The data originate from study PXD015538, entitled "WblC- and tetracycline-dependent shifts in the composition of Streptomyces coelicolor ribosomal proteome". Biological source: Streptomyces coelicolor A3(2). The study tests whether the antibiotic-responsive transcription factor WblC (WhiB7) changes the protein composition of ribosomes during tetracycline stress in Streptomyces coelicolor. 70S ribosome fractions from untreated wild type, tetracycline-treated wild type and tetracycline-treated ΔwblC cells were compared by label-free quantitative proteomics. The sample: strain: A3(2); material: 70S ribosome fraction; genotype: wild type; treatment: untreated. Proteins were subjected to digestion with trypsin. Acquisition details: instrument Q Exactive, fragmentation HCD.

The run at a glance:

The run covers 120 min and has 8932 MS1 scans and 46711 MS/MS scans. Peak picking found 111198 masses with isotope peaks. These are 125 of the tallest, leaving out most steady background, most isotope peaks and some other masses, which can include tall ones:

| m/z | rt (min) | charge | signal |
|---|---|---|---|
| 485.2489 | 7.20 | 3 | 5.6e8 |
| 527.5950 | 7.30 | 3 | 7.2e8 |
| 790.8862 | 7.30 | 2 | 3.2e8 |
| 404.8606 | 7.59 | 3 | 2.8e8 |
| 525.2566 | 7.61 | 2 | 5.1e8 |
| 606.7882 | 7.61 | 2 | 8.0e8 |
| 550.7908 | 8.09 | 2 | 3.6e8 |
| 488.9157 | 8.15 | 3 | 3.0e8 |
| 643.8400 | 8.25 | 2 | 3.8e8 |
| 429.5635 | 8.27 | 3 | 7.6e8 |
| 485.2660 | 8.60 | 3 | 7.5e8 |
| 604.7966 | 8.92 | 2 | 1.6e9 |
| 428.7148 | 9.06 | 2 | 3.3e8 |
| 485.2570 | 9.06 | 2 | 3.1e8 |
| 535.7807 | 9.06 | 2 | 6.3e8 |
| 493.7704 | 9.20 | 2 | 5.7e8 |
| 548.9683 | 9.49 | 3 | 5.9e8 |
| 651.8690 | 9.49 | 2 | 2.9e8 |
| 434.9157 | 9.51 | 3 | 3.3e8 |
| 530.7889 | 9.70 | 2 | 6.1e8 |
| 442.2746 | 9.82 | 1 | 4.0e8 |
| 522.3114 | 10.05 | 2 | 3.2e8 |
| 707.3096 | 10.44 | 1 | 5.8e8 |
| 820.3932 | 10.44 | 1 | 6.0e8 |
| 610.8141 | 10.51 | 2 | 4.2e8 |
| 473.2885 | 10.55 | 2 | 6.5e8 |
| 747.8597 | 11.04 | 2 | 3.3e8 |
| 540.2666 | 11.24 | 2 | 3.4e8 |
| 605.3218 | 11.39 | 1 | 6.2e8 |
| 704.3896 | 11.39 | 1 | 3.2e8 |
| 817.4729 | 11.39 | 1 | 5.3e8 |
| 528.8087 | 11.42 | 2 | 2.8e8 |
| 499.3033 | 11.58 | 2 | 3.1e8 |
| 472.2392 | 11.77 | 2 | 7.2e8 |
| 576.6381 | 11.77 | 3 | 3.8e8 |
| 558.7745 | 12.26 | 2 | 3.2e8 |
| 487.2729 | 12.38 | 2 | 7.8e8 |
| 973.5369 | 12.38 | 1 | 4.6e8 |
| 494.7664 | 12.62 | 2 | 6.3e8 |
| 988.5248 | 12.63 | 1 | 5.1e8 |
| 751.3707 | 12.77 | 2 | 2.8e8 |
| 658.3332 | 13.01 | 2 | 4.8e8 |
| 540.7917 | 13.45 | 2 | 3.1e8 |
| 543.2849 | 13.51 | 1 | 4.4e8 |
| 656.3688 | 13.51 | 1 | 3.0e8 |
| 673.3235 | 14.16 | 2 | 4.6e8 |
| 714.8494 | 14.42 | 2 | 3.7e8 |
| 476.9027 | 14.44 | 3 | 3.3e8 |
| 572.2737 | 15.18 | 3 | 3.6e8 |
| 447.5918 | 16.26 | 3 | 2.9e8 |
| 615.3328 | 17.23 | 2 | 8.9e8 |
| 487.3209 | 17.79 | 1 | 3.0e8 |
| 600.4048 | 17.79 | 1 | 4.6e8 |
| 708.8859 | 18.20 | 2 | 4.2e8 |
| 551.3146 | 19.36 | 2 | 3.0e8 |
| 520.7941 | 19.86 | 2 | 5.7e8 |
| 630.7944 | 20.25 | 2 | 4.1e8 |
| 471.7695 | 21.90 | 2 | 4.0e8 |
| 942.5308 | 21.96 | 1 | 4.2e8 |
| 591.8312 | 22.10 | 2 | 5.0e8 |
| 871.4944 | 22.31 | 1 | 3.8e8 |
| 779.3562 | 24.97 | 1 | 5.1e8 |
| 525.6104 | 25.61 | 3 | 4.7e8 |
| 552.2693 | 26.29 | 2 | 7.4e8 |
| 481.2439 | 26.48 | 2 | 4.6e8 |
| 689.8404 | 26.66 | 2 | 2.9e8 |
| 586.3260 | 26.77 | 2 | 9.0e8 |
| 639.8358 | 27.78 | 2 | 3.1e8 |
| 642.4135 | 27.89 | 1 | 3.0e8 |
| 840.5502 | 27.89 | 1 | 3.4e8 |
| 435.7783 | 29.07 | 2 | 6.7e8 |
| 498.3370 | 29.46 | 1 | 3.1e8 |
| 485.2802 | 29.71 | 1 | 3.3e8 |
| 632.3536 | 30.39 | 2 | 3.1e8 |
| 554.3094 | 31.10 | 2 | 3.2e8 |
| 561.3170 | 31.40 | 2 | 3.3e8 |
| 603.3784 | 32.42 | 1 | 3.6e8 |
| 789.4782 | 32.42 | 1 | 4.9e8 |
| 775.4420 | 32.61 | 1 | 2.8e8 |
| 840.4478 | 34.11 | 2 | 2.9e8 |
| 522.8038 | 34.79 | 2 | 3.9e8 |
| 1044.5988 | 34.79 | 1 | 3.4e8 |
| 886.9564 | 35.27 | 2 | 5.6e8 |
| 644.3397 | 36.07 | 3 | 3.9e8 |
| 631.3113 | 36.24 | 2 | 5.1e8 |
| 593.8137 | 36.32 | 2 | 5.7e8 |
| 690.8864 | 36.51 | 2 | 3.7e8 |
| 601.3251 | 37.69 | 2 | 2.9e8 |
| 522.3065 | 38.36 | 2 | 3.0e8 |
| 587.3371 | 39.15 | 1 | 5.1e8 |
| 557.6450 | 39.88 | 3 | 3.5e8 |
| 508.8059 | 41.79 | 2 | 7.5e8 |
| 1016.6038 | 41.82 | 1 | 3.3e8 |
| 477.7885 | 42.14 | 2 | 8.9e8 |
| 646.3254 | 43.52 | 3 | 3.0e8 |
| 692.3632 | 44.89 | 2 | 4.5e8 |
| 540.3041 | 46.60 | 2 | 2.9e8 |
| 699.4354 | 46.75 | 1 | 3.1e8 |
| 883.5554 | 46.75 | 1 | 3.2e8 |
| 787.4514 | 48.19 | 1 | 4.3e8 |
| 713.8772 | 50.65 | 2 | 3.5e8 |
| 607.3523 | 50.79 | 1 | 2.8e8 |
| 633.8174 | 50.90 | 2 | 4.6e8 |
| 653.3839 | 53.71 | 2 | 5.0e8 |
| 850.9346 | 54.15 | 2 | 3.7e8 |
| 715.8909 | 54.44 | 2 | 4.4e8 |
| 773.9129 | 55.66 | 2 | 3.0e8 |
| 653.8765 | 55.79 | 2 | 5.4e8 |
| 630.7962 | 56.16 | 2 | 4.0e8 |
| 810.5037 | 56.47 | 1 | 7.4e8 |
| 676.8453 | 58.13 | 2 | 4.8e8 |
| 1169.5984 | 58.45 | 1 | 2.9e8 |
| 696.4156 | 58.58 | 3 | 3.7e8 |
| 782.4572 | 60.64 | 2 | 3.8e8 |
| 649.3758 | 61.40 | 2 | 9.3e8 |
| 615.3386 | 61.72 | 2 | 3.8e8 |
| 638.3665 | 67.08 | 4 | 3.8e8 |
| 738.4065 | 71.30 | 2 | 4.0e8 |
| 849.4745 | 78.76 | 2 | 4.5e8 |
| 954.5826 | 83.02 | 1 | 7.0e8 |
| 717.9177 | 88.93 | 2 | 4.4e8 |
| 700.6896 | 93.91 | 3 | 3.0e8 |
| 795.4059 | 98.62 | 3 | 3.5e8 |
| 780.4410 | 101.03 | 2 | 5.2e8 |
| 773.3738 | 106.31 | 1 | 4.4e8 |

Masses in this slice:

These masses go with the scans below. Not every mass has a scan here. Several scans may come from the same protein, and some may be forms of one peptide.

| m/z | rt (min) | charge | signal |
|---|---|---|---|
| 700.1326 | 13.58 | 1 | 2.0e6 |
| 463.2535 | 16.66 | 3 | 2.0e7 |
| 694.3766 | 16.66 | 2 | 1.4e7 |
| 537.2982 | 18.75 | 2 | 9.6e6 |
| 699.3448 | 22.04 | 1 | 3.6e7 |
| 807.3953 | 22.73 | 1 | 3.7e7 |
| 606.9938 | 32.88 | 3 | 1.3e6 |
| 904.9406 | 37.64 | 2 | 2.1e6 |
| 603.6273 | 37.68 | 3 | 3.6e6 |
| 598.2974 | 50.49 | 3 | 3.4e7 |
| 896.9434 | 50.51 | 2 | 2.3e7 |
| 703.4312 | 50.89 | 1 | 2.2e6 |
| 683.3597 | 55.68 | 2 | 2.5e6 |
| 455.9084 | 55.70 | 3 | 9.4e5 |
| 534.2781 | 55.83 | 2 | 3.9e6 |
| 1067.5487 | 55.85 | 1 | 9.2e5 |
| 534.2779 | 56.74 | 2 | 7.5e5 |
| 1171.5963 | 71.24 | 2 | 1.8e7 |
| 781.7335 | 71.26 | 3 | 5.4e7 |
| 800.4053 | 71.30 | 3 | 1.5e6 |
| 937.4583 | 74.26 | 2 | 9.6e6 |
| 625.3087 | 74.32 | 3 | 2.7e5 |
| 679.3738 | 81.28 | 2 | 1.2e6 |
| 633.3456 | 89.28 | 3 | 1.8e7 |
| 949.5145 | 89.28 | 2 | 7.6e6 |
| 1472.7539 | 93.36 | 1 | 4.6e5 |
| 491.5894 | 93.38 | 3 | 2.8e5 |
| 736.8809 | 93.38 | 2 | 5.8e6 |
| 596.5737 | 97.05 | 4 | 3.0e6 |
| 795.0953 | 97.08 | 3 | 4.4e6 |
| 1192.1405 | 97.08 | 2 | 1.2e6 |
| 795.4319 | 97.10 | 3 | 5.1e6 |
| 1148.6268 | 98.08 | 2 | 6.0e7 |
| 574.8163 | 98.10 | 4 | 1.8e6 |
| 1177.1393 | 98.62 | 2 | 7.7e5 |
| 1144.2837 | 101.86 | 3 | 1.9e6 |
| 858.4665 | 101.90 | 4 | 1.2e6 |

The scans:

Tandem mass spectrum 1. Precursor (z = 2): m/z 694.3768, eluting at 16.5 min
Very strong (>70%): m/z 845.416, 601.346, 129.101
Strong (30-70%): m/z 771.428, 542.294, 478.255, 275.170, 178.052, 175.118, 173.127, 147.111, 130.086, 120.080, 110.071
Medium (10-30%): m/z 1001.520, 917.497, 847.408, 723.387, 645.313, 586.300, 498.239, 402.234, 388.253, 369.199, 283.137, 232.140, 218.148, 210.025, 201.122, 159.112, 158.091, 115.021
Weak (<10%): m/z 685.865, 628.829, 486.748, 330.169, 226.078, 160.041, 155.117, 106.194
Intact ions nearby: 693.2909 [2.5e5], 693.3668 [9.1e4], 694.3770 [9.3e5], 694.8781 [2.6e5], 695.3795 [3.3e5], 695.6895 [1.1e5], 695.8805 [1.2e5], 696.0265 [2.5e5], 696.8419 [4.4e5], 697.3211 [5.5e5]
Ion assignments: 129.101 (y1-H2O), 130.086 (y1-NH3), 147.111 (y1), 201.122 (y2-NH3), 218.148 (y2), 275.170 (y3), 388.253 (y4), 542.294 (b5), 601.346 (y11^2), 685.865 (p-NH3^2), 917.497 (y9)
Candidate peptides:
* ADKRAELSELGAK (firm)

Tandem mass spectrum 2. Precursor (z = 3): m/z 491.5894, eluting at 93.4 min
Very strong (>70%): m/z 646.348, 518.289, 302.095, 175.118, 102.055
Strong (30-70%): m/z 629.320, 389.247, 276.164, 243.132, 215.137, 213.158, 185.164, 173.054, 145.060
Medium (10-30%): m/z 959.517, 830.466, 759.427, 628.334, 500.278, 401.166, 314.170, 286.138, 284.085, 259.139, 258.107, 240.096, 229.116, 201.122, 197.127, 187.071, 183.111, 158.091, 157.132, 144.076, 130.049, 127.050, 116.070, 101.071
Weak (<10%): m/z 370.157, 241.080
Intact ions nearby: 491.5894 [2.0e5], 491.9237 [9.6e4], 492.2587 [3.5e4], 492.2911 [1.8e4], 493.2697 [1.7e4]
Ion assignments: 101.071 (Imm-Q), 102.055 (Imm-E), 145.060 (a2), 158.091 (y1-NH3), 173.054 (b2), 175.118 (y1), 185.164 (int. VL-CO), 187.071 (int. GE), 197.127 (int. LT-H2O), 201.122 (int. EV-CO), 213.158 (int. VL), 215.137 (int. LT), 229.116 (int. EV), 240.096 (int. QE-H2O), 243.132 (int. LE), 258.107 (int. QE), 259.139 (y2-NH3), 276.164 (y2), 284.085 (b3-H2O), 286.138 (int. GEV), 302.095 (b3), 314.170 (int. LEA), 389.247 (y3), 401.166 (b4), 500.278 (y4-H2O), 518.289 (y4), 628.334 (y5-H2O), 629.320 (y5-NH3), 646.348 (y5), 759.427 (y6), 830.466 (y7), 959.517 (y8)
Candidate peptides:
* DGEVLEALQELTR (firm)

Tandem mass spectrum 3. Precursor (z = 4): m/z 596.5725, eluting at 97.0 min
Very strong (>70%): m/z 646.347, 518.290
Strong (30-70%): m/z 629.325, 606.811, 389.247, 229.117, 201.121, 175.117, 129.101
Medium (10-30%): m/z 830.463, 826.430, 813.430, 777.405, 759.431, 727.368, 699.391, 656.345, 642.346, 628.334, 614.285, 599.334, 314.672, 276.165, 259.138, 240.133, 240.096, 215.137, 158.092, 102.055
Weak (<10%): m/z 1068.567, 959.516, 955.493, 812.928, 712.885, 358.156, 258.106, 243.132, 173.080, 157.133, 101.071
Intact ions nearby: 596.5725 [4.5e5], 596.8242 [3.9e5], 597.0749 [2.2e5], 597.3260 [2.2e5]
Compared with scan 2, the neutral mass is about 910.51 Da heavier. The peaks in common include that scan's y1, y2, y3, y4, y5, y6, y7 and y8.
Ion assignments: 101.071 (Imm-Q), 102.055 (Imm-E), 158.092 (y1-NH3), 175.117 (y1), 201.121 (a2), 215.137 (int. LT), 229.117 (b2), 240.096 (int. QE-H2O), 243.132 (int. LE), 258.106 (int. QE), 259.138 (y2-NH3), 276.165 (y2), 314.672 (y5-H2O^2), 358.156 (b3), 389.247 (y3), 518.290 (y4), 599.334 (b5), 606.811 (b11^2), 628.334 (y5-H2O), 629.325 (y5-NH3), 642.346 (y11-NH3^2), 646.347 (y5), 656.345 (b12^2), 712.885 (b13^2), 759.431 (y6), 777.405 (b14^2), 812.928 (b15^2), 830.463 (y7), 959.516 (y8)
Candidate peptides:
* DLEKLVGRDGEVLEALQELTR (firm)

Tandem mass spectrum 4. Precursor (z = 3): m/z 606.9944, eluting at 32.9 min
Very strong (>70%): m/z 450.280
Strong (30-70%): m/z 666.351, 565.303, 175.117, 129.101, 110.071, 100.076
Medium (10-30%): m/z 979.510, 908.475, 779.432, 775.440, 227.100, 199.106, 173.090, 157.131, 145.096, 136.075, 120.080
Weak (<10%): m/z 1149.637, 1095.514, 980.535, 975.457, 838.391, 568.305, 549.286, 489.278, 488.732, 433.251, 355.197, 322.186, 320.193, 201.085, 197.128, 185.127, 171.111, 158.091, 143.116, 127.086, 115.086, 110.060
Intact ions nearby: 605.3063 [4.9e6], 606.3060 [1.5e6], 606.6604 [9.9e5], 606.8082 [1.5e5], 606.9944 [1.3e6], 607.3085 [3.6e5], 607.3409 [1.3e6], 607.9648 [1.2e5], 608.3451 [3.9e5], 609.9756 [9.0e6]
Ion assignments: no assignments
Candidate peptides: unidentified

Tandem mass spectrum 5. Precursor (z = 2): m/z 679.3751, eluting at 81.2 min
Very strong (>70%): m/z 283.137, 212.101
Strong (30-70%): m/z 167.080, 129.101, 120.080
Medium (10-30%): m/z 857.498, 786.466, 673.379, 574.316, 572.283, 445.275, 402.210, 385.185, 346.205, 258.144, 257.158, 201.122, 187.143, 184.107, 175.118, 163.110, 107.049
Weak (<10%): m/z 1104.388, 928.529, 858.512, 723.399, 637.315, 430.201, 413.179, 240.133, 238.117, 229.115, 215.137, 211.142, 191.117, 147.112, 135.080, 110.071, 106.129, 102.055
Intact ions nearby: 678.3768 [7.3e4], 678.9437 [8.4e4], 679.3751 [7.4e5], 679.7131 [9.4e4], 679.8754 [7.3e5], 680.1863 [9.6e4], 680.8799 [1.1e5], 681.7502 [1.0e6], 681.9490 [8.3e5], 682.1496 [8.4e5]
Ion assignments: 102.055 (Imm-E), 120.080 (Imm-F), 129.101 (y1-H2O), 147.112 (y1), 184.107 (a2), 201.122 (int. VE-CO), 212.101 (b2), 229.115 (int. VE), 257.158 (y2-H2O), 258.144 (y2-NH3), 283.137 (b3), 346.205 (y3), 402.210 (a4), 413.179 (b4-NH3), 430.201 (b4), 445.275 (y4), 572.283 (b6), 574.316 (y5), 673.379 (y6), 786.466 (y7), 857.498 (y8), 928.529 (y9)
Candidate peptides:
* PNAFAALVEVAQK (firm)

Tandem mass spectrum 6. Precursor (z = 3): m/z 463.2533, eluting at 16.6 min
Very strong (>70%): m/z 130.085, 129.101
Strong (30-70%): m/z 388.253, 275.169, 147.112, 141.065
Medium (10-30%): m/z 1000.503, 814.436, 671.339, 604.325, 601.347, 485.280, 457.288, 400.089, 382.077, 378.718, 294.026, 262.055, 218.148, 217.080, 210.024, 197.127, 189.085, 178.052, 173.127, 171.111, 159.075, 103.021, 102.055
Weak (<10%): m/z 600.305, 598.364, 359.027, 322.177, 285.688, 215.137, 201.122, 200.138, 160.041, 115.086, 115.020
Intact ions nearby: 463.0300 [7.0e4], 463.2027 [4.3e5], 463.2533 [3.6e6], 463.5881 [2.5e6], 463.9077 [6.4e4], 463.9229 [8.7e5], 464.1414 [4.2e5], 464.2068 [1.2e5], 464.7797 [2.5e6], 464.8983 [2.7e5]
The same neutral mass as scan 1, in a different charge state and at about the same time. Recurring here: scan 1's y1, y2, y3, y4 and y11^2.
Ion assignments: 102.055 (Imm-E), 129.101 (y1-H2O), 130.085 (y1-NH3), 147.112 (y1), 159.075 (a2), 200.138 (y2-H2O), 201.122 (y2-NH3), 218.148 (y2), 275.169 (y3), 388.253 (y4), 485.280 (int. KRAE), 601.347 (y11^2), 604.325 (y6), 671.339 (b6), 1000.503 (b9)
Candidate peptides:
* ADKRAELSELGAK (firm)

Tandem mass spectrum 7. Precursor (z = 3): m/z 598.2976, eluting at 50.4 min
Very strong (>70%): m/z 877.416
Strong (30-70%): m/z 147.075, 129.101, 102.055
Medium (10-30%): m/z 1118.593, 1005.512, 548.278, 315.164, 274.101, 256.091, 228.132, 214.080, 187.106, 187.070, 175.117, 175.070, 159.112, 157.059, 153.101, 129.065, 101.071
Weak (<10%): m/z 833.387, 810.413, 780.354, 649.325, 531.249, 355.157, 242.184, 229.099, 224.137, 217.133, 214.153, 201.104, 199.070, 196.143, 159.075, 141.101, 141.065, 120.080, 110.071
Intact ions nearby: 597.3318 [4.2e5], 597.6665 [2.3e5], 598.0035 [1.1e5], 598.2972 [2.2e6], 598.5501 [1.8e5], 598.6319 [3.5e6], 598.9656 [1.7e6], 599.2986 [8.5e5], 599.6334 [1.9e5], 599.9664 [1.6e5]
Ion assignments: 101.071 (Imm-Q), 102.055 (Imm-E), 120.080 (Imm-F), 147.075 (a2), 157.059 (b2-H2O), 159.075 (int. GE-CO), 159.112 (int. SV-CO), 175.070 (b2), 175.117 (y1), 187.070 (int. GE), 187.106 (int. SV), 201.104 (int. PM-CO), 214.080 (b3-H2O), 228.132 (int. VQ), 229.099 (int. PM), 242.184 (int. LK), 256.091 (int. SGE-H2O), 274.101 (int. SGE), 315.164 (int. SVQ), 531.249 (y4-NH3), 548.278 (y4), 649.325 (y5), 877.416 (y7), 1005.512 (y8), 1118.593 (y9)
Candidate peptides:
* SSGESVQLKPMTPFER (good)

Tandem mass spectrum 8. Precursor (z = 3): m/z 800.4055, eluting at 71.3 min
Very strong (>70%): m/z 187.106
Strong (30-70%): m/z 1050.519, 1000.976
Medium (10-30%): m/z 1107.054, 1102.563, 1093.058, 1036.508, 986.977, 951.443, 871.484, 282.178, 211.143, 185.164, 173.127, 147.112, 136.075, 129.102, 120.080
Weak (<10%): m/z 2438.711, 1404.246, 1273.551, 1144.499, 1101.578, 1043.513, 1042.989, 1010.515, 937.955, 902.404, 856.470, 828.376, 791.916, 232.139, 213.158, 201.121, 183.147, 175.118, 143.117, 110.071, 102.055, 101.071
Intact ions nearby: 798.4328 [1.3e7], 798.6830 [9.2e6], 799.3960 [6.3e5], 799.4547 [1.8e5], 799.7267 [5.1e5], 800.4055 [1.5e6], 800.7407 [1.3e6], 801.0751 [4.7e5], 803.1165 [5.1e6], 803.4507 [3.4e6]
Ion assignments: 101.071 (a1), 102.055 (Imm-E), 120.080 (Imm-F), 183.147 (int. LP-CO), 185.164 (int. VL-CO), 187.106 (y2), 211.143 (int. LP), 213.158 (int. VL), 282.178 (y3-H2O), 828.376 (b15^2), 951.443 (b17^2), 1000.976 (b18^2), 1050.519 (b19^2), 1107.054 (b20^2), 1273.551 (b12)
Candidate peptides:
* [+57.0215]-AAGLRSESEGEEPERFVVVLPA (speculative)
* AAGLRSESE[+57.0215]GEEPERFVVVLPA (speculative)
* AAGLRSESEGE[+57.0215]EPERFVVVLPA (speculative)
* AAGLRSE[+57.0215]SEGEEPERFVVVLPA (speculative)
Positional isomers that this scan does not fully resolve.

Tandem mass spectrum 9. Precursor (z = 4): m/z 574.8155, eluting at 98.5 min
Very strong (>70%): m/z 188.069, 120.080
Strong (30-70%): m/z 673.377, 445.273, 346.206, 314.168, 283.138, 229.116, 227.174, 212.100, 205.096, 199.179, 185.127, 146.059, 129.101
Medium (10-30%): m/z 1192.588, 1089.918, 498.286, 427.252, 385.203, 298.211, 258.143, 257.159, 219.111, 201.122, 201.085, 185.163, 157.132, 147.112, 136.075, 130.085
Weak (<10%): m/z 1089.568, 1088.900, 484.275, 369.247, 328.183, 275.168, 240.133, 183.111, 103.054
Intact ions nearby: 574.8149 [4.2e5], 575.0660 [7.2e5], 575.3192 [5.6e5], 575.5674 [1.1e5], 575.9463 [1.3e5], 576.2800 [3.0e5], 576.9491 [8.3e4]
Relative to scan 5, the neutral mass is about 938.50 Da heavier. Recurring here: scan 5's y1, y3, y4 and y6.
Ion assignments: 120.080 (Imm-F), 129.101 (y1-H2O), 130.085 (y1-NH3), 147.112 (y1), 199.179 (a2), 227.174 (b2), 257.159 (y2-H2O), 258.143 (y2-NH3), 275.168 (y2), 283.138 (int. PNA), 298.211 (b3), 314.168 (int. LAE), 328.183 (int. VEV), 346.206 (y3), 385.203 (int. AELA), 427.252 (b4), 445.273 (y4), 673.377 (y6)
Candidate peptides:
* ILAELAVNDPNAFAALVEVAQK (good)

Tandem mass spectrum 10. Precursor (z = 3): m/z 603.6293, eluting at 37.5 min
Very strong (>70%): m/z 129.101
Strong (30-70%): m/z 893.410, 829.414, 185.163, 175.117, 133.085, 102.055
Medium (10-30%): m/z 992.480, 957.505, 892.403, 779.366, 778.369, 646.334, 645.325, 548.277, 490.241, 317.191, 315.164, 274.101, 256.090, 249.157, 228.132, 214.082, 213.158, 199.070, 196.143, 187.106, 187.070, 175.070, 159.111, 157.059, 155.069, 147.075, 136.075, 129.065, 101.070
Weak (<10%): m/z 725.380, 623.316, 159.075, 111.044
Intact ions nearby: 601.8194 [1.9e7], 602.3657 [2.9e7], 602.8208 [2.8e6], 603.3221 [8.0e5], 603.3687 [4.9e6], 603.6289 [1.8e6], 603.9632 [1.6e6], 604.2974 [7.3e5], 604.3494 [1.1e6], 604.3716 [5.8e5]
Compared with scan 7, this peptide measures about 16.00 Da heavier. Shared peaks include scan 7's b2, y1 and y4. Moved by the same mass: scan 7's y7 to 893.410.
Ion assignments: 101.070 (Imm-Q), 102.055 (Imm-E), 147.075 (a2), 157.059 (b2-H2O), 175.070 (b2), 175.117 (y1), 214.082 (b3-H2O), 256.090 (int. SGE-H2O), 274.101 (int. SGE), 315.164 (int. SVQ), 548.277 (y4), 623.316 (y10-NH3^2), 778.369 (y6-H2O), 779.366 (y6-H2O iso1), 829.414 (y7-CH4SO), 893.410 (y7)
Candidate peptides:
* SSGESVQLKPM[+15.9949]TPFER (good)

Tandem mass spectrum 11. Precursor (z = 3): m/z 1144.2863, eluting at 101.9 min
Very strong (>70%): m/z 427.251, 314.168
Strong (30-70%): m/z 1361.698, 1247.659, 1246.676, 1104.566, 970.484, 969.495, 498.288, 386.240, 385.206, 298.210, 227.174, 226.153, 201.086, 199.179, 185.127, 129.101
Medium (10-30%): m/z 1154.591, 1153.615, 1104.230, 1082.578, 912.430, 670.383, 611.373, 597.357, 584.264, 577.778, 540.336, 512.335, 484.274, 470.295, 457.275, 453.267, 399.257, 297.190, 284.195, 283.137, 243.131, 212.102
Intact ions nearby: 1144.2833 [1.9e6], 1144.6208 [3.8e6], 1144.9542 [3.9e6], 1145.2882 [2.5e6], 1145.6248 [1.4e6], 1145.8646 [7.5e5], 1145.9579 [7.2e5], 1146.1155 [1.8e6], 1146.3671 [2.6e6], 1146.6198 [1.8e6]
Relative to scan 9, the neutral mass is about 1134.60 Da heavier. Shared peaks include that scan's b2, b3 and b4.
Ion assignments: 199.179 (a2), 227.174 (b2), 283.137 (int. PNA), 284.195 (int. LAV), 297.190 (int. APK), 298.210 (b3), 314.168 (int. LAE), 385.206 (int. AELA), 386.240 (y4), 399.257 (a4), 427.251 (b4), 457.275 (y5), 540.336 (b5), 584.264 (int. PSDVNA), 611.373 (b6), 670.383 (y7), 969.495 (y10), 1082.578 (y11), 1153.615 (y12), 1246.676 (y25^2)
Candidate peptides:
* ILAELAVNDPNAFAALVEVAQKALPSDVNAPKAA (good)

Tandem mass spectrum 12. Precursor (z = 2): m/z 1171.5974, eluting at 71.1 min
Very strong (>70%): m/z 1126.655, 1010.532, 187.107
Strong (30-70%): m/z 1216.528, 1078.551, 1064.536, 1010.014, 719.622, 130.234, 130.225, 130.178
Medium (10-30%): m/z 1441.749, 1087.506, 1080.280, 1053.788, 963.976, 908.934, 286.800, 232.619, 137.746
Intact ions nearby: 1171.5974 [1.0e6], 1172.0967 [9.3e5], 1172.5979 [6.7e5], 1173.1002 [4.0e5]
Ion assignments: 187.107 (y2), 963.976 (b18-NH3^2), 1078.551 (b20^2), 1087.506 (b11), 1126.655 (y10), 1216.528 (b12), 1441.749 (y13)
Candidate peptides:
* AAGLRSESEGEEPERFVVVLPA (tentative)

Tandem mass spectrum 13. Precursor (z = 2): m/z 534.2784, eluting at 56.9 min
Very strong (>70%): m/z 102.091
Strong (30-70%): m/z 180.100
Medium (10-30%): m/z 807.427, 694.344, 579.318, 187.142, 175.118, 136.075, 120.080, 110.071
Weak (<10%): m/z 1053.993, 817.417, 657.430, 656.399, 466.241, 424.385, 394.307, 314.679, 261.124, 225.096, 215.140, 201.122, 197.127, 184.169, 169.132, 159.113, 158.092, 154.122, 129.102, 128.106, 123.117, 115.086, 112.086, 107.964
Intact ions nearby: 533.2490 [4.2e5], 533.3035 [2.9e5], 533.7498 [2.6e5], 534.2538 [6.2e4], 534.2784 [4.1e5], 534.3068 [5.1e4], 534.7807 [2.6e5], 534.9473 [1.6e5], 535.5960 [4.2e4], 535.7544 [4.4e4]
Ion assignments: 112.086 (Imm-R-NH3), 136.075 (Imm-Y), 158.092 (y1-NH3), 175.118 (y1), 197.127 (b2-CH4SO), 261.124 (b2), 579.318 (y5), 694.344 (y6), 807.427 (y7)
Candidate peptides:
* LM[+15.9949]LDIAGYR (firm)

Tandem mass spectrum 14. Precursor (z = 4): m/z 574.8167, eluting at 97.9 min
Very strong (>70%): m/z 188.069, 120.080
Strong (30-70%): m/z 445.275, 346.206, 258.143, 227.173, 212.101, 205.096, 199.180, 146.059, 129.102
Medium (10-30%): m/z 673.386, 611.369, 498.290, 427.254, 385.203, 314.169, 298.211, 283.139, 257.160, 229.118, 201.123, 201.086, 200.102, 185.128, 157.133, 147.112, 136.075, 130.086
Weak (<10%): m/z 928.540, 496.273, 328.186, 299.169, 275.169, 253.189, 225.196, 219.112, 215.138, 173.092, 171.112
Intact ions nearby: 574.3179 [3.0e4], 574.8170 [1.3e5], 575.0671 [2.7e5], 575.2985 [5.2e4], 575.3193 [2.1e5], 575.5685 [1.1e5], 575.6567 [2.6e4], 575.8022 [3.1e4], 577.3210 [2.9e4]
Same precursor as scan 9. Shared peaks include that scan's b2, b3, b4, y1, y2, y3, y4 and y6.
Ion assignments: 120.080 (Imm-F), 129.102 (y1-H2O), 130.086 (y1-NH3), 147.112 (y1), 199.180 (a2), 227.173 (b2), 257.160 (y2-H2O), 258.143 (y2-NH3), 275.169 (y2), 283.139 (int. PNA), 298.211 (b3), 299.169 (int. VAQ), 314.169 (int. LAE), 328.186 (y6-H2O^2), 346.206 (y3), 385.203 (int. AELA), 427.254 (b4), 445.275 (y4), 611.369 (b6), 673.386 (y6), 928.540 (y9)
Candidate peptides:
* ILAELAVNDPNAFAALVEVAQK (good)

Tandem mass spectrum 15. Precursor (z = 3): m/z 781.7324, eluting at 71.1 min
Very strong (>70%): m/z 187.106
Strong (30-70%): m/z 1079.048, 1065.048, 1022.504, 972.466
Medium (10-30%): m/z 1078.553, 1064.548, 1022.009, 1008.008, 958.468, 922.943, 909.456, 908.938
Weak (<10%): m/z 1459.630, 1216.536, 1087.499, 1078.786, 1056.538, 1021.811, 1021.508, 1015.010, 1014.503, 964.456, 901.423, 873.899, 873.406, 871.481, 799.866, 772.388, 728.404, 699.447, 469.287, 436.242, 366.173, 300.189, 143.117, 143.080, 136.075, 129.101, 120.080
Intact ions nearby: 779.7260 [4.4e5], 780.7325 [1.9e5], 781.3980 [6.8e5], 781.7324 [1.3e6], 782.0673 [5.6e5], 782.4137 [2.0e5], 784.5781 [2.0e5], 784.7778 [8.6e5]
Ion assignments: 120.080 (Imm-F), 143.080 (b2), 187.106 (y2), 300.189 (y3), 469.287 (b5), 728.404 (int. PERFVV), 772.388 (b8), 799.866 (b15^2), 873.406 (b16^2), 901.423 (b9), 922.943 (b17^2), 958.468 (b10), 972.466 (b18^2), 1022.009 (b19^2), 1022.504 (b19^2 iso1), 1078.553 (b20^2), 1079.048 (b20^2 iso1), 1087.499 (b11), 1216.536 (b12)
Candidate peptides:
* AAGLRSESEGEEPERFVVVLPA picked at isotope +1 (firm)

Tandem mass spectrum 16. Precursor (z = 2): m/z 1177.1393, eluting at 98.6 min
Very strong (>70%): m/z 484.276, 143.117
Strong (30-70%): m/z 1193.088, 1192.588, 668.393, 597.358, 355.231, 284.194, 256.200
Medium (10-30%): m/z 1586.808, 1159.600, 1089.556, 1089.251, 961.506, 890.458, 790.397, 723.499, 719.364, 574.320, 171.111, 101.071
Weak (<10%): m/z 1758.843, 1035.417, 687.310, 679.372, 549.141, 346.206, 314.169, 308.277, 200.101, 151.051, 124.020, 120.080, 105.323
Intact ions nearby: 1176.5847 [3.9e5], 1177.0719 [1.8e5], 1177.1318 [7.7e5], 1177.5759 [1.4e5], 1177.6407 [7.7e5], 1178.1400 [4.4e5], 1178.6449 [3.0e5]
Ion assignments: 101.071 (Imm-Q), 120.080 (Imm-F), 143.117 (a1), 171.111 (b1), 200.101 (int. AQ), 256.200 (a2), 284.194 (b2), 314.169 (int. LAE), 346.206 (y3), 355.231 (b3), 484.276 (b4), 574.320 (y5), 597.358 (b5), 668.393 (b6), 679.372 (y13^2), 1586.808 (y15)
Candidate peptides:
* [+57.0215]-ILAELAVNDPNAFAALVEVAQK (tentative)

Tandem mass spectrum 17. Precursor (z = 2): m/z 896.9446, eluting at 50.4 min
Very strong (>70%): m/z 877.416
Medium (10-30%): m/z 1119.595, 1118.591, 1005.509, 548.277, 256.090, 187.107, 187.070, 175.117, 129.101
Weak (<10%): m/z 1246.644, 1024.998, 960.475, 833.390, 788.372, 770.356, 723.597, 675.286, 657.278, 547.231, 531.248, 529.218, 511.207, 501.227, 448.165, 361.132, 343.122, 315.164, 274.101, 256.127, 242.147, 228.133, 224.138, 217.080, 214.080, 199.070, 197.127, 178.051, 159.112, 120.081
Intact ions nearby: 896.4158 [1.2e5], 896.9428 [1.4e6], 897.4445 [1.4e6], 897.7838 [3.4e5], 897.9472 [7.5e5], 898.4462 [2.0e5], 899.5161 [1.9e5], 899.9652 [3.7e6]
The same neutral mass as scan 7, at another charge and at about the same time. Recurring here: scan 7's y1, y4, y7, y8 and y9.
Ion assignments: 120.081 (Imm-F), 159.112 (int. SV-CO), 175.117 (y1), 187.070 (int. GE), 187.107 (int. SV), 199.070 (int. ES-H2O), 214.080 (b3-H2O), 217.080 (int. ES), 228.133 (int. VQ), 242.147 (int. QL), 256.090 (int. SGE-H2O), 274.101 (int. SGE), 315.164 (int. SVQ), 343.122 (b4-H2O), 361.132 (b4), 448.165 (b5), 529.218 (b6-H2O), 531.248 (y4-NH3), 547.231 (b6), 548.277 (y4), 657.278 (b7-H2O), 675.286 (b7), 770.356 (b8-H2O), 788.372 (b8), 877.416 (y7), 1005.509 (y8), 1118.591 (y9), 1119.595 (y9 iso1), 1246.644 (y10)
Candidate peptides:
* SSGESVQLKPMTPFER (firm)

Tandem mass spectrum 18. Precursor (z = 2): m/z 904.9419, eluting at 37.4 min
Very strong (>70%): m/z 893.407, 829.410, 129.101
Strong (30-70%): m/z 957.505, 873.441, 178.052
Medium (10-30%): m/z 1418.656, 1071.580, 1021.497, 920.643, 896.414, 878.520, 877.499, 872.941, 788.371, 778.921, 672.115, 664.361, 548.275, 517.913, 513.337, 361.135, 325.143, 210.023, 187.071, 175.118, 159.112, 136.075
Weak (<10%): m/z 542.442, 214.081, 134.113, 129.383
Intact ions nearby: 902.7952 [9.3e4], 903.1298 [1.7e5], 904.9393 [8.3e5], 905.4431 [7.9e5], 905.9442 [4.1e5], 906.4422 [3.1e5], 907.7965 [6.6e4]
Same neutral mass as scan 10, in a different charge state and at about the same time. Shared peaks include scan 10's y1, y4 and y7.
Ion assignments: 175.118 (y1), 214.081 (b3-H2O), 361.135 (b4), 548.275 (y4), 788.371 (b8), 829.410 (y7-CH4SO), 872.941 (p-CH4SO^2), 893.407 (y7), 896.414 (p-NH3^2), 957.505 (y8-CH4SO), 1021.497 (y8)
Candidate peptides:
* SSGESVQLKPM[+15.9949]TPFER (good)

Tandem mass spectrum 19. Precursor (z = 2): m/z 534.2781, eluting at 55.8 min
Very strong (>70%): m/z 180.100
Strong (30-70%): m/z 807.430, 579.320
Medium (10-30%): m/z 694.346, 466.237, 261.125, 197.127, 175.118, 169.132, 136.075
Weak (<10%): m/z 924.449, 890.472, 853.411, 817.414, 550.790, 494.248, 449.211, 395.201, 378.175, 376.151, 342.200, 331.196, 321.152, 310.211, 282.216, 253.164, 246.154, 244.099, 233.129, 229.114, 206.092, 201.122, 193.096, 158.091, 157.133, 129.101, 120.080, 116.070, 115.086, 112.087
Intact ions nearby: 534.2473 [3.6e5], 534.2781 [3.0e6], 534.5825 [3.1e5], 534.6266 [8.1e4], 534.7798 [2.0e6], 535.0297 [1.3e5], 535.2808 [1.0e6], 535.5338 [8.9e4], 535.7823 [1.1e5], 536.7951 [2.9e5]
The same precursor as scan 13. The peaks in common include that scan's b2, y1, y5, y6 and y7.
Ion assignments: 112.087 (Imm-R-NH3), 136.075 (Imm-Y), 158.091 (y1-NH3), 175.118 (y1), 197.127 (b2-CH4SO), 201.122 (int. LD-CO), 229.114 (int. LD), 233.129 (a2), 261.125 (b2), 310.211 (b3-CH4SO), 321.152 (y2-NH3), 342.200 (int. LDI), 376.151 (int. M[+15.9949]LD), 378.175 (y3-NH3), 395.201 (y3), 449.211 (y4-NH3), 466.237 (y4), 579.320 (y5), 694.346 (y6), 807.430 (y7)
Candidate peptides:
* LM[+15.9949]LDIAGYR (firm)

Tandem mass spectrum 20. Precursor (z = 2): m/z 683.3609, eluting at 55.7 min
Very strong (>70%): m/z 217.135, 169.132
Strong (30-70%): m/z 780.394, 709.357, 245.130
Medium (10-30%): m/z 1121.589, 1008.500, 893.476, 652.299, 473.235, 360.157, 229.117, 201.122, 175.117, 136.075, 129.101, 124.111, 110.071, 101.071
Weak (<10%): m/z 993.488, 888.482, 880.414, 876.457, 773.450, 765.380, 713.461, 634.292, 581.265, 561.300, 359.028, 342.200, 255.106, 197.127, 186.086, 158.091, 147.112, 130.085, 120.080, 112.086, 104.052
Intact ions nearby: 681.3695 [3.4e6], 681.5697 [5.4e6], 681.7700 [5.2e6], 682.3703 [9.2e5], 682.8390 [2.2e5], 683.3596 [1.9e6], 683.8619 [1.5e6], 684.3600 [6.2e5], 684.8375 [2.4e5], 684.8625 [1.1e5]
Ion assignments: 104.052 (Imm-M), 112.086 (Imm-R-NH3), 129.101 (y1-H2O), 130.085 (y1-NH3), 136.075 (Imm-Y), 147.112 (y1), 201.122 (int. LD-CO), 217.135 (a2), 229.117 (int. LD), 245.130 (b2), 342.200 (int. LDI), 360.157 (int. MLD), 473.235 (b4), 561.300 (y10^2), 709.357 (y6), 780.394 (y7), 876.457 (y8-NH3), 893.476 (y8), 1008.500 (y9), 1121.589 (y10)
Candidate peptides:
* LMLDIAGYRADK (firm)

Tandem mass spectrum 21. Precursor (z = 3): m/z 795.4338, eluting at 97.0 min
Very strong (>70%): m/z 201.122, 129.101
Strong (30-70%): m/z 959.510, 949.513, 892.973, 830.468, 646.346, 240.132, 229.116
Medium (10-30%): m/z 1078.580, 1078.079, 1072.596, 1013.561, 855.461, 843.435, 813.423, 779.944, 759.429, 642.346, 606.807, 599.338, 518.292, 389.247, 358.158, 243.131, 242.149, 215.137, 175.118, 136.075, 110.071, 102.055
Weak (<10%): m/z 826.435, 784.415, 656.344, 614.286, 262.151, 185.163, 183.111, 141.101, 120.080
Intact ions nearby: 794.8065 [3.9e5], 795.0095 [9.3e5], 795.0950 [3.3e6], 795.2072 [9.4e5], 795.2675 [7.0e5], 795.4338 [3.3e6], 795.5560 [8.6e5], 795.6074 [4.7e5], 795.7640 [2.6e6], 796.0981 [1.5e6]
Ion assignments: 102.055 (Imm-E), 175.118 (y1), 201.122 (a2), 215.137 (int. LT), 229.116 (b2), 242.149 (int. LQ), 243.131 (int. LE), 358.158 (b3), 389.247 (y3), 518.292 (y4), 599.338 (b5), 606.807 (b11^2), 642.346 (y11-NH3^2), 646.346 (y5), 656.344 (b12^2), 759.429 (y6), 830.468 (y7), 843.435 (y15^2), 892.973 (y16^2), 949.513 (y17^2), 959.510 (y8), 1013.561 (y18^2), 1072.596 (y9), 1078.079 (y19^2), 1078.580 (y19^2 iso1)
Candidate peptides:
* DLEKLVGRDGEVLEALQELTR picked at isotope +1 (good)

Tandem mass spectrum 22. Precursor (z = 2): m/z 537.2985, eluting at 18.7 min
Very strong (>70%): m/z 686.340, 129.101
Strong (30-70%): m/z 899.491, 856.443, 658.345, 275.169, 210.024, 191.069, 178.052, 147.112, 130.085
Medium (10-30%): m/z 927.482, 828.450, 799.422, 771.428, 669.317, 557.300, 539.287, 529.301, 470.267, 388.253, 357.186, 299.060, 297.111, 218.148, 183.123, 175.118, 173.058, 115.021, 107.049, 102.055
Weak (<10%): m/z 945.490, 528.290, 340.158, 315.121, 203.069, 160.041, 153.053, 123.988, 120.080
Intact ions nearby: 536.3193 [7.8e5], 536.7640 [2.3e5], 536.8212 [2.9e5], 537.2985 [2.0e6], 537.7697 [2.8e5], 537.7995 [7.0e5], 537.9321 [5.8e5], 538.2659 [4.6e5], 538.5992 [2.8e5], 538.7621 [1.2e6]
Compared with scan 6, the neutral mass is about 314.16 Da lighter. The peaks in common include that scan's y1, y2, y3 and y4. Moved by the same mass: scan 6's b6 to 357.186 (b3 here), b9 to 686.340 (b6 here).
Ion assignments: 102.055 (Imm-E), 129.101 (y1-H2O), 130.085 (y1-NH3), 147.112 (y1), 218.148 (y2), 275.169 (y3), 340.158 (b3-NH3), 357.186 (b3), 388.253 (y4), 470.267 (b4), 528.290 (p-H2O^2), 529.301 (a5), 539.287 (b5-H2O), 557.300 (b5), 658.345 (a6), 669.317 (b6-NH3), 686.340 (b6), 771.428 (a7), 799.422 (b7), 828.450 (a8), 856.443 (b8), 899.491 (a9), 927.482 (b9)
Candidate peptides:
* RAELSELGAK (firm)

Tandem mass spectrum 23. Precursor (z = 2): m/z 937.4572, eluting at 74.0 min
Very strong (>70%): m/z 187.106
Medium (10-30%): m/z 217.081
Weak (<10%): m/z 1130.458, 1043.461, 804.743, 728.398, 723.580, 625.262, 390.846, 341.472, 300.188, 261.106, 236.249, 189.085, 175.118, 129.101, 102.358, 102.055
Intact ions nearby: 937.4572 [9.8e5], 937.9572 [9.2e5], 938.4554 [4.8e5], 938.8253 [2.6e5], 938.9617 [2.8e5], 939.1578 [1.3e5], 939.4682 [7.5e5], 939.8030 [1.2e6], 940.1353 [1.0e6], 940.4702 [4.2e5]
Ion assignments: 102.055 (Imm-E), 187.106 (y2), 189.085 (a2), 217.081 (b2), 300.188 (y3), 1130.458 (b10)
Candidate peptides:
* SESEGEEPERFVVVLPA (good)

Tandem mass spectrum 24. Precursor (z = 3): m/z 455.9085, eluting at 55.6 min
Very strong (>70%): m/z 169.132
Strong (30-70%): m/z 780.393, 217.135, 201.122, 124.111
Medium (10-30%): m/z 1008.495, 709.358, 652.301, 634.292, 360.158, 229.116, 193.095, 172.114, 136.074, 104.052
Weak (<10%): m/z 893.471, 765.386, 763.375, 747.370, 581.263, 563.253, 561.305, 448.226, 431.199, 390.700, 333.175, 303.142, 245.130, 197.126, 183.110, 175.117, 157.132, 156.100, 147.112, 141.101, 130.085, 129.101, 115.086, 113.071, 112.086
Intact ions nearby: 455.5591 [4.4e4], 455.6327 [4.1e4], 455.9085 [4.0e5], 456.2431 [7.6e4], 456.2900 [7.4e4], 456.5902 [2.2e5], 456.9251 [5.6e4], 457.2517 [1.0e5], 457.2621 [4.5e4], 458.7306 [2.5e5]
The same neutral mass as scan 20, at another charge and at about the same time. Shared peaks include that scan's b2, y1, y6, y7, y8, y9 and y10^2.
Ion assignments: 104.052 (Imm-M), 112.086 (Imm-R-NH3), 129.101 (y1-H2O), 130.085 (y1-NH3), 136.074 (Imm-Y), 147.112 (y1), 217.135 (a2), 245.130 (b2), 333.175 (y3), 360.158 (int. MLD), 390.700 (y7^2), 448.226 (int. AGYR), 561.305 (y10^2), 709.358 (y6), 763.375 (y7-NH3), 780.393 (y7), 893.471 (y8), 1008.495 (y9)
Candidate peptides:
* LMLDIAGYRADK (firm)

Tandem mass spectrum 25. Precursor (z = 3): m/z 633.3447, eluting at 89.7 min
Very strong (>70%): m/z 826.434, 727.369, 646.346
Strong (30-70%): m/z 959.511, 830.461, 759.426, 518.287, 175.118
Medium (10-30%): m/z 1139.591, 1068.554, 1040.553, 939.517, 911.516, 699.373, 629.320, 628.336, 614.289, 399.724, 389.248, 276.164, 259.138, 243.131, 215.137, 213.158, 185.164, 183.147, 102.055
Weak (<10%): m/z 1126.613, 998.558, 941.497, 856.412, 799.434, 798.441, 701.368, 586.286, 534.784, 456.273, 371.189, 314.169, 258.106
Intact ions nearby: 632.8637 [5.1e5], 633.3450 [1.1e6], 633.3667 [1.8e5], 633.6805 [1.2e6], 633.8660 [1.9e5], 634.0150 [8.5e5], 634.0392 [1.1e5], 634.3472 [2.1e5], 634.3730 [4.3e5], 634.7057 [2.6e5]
Against scan 2, the neutral mass is about 425.27 Da heavier. Recurring here: that scan's y1, y2, y3, y4, y5, y6, y7 and y8. Moved by the same mass: scan 2's b3 to 727.369 (b7 here), b4 to 826.434 (b8 here).
Ion assignments: 102.055 (Imm-E), 175.118 (y1), 185.164 (a2), 213.158 (b2), 215.137 (int. LT), 243.131 (int. LE), 258.106 (int. QE), 259.138 (y2-NH3), 276.164 (y2), 314.169 (int. LEA), 371.189 (int. LQE), 389.248 (y3), 518.287 (y4), 534.784 (b10^2), 628.336 (y5-H2O), 629.320 (y5-NH3), 646.346 (y5), 699.373 (a7), 727.369 (b7), 759.426 (y6), 798.441 (a8), 826.434 (b8), 830.461 (y7), 939.517 (b9), 941.497 (y8-H2O), 959.511 (y8), 1068.554 (b10), 1139.591 (b11)
Candidate peptides:
* LVGRDGEVLEALQELTR (firm)

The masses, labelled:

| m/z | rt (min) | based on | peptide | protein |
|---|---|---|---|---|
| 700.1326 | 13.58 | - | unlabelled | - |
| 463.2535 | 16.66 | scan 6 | ADKRAELSELGAK | jag |
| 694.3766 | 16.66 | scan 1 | ADKRAELSELGAK | jag |
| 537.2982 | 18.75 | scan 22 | RAELSELGAK | jag |
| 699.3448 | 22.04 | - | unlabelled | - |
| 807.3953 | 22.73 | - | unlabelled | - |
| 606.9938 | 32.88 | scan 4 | unlabelled | - |
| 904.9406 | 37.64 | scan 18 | SSGESVQLKPM[+15.9949]TPFER | jag |
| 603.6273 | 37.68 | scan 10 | SSGESVQLKPM[+15.9949]TPFER | jag |
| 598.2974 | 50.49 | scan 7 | SSGESVQLKPMTPFER | jag |
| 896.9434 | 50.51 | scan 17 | SSGESVQLKPMTPFER | jag |
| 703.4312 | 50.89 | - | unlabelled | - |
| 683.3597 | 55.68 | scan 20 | LMLDIAGYRADK | jag |
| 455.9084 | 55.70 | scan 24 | LMLDIAGYRADK | jag |
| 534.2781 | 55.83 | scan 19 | LM[+15.9949]LDIAGYR | jag |
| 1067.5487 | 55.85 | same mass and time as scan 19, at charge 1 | LM[+15.9949]LDIAGYR | jag |
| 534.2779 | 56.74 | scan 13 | LM[+15.9949]LDIAGYR | jag |
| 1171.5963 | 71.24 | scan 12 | AAGLRSESEGEEPERFVVVLPA (uncertain) | jag, if the peptide is right |
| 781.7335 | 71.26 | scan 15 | AAGLRSESEGEEPERFVVVLPA picked at isotope +1 | jag |
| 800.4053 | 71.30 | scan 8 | [+57.0215]-AAGLRSESEGEEPERFVVVLPA (only a guess) | jag, if the peptide is right |
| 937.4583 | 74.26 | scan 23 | SESEGEEPERFVVVLPA | jag |
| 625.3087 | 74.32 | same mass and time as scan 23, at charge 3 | SESEGEEPERFVVVLPA | jag |
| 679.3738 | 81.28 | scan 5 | PNAFAALVEVAQK | rplT |
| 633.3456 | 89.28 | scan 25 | LVGRDGEVLEALQELTR | jag |
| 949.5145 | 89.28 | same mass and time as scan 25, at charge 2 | LVGRDGEVLEALQELTR | jag |
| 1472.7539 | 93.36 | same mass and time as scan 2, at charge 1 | DGEVLEALQELTR | jag |
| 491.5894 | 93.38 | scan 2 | DGEVLEALQELTR | jag |
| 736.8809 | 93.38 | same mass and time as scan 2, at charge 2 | DGEVLEALQELTR | jag |
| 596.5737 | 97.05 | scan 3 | DLEKLVGRDGEVLEALQELTR | jag |
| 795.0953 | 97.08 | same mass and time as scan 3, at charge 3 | DLEKLVGRDGEVLEALQELTR | jag |
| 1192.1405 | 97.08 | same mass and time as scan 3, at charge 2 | DLEKLVGRDGEVLEALQELTR | jag |
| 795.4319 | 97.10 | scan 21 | DLEKLVGRDGEVLEALQELTR picked at isotope +1 | jag |
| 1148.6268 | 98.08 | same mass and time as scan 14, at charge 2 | ILAELAVNDPNAFAALVEVAQK | rplT |
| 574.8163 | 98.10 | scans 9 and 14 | ILAELAVNDPNAFAALVEVAQK | rplT |
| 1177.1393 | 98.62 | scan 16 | [+57.0215]-ILAELAVNDPNAFAALVEVAQK (only a guess) | rplT, if the peptide is right |
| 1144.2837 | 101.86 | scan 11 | ILAELAVNDPNAFAALVEVAQKALPSDVNAPKAA | rplT |
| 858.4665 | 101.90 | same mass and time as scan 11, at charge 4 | ILAELAVNDPNAFAALVEVAQKALPSDVNAPKAA | rplT |

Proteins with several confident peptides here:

- Scans 1, 2, 3, 6, 7, 10, 13, 15, 17, 18, 19, 20, 21, 22, 23, 24 and 25: 10 peptides of Jag (jag, Q7BUY9). These scans cover residues 64-84, 97-118, 125-140 and 149-170 of its 170 residues. Scans 8 and 12 may belong here too.
- Scans 5, 9, 11 and 14: 3 peptides of Large ribosomal subunit protein bL20 (rplT, O88058). These scans cover residues 94-127 of its 127 residues. Scan 16 may belong here too.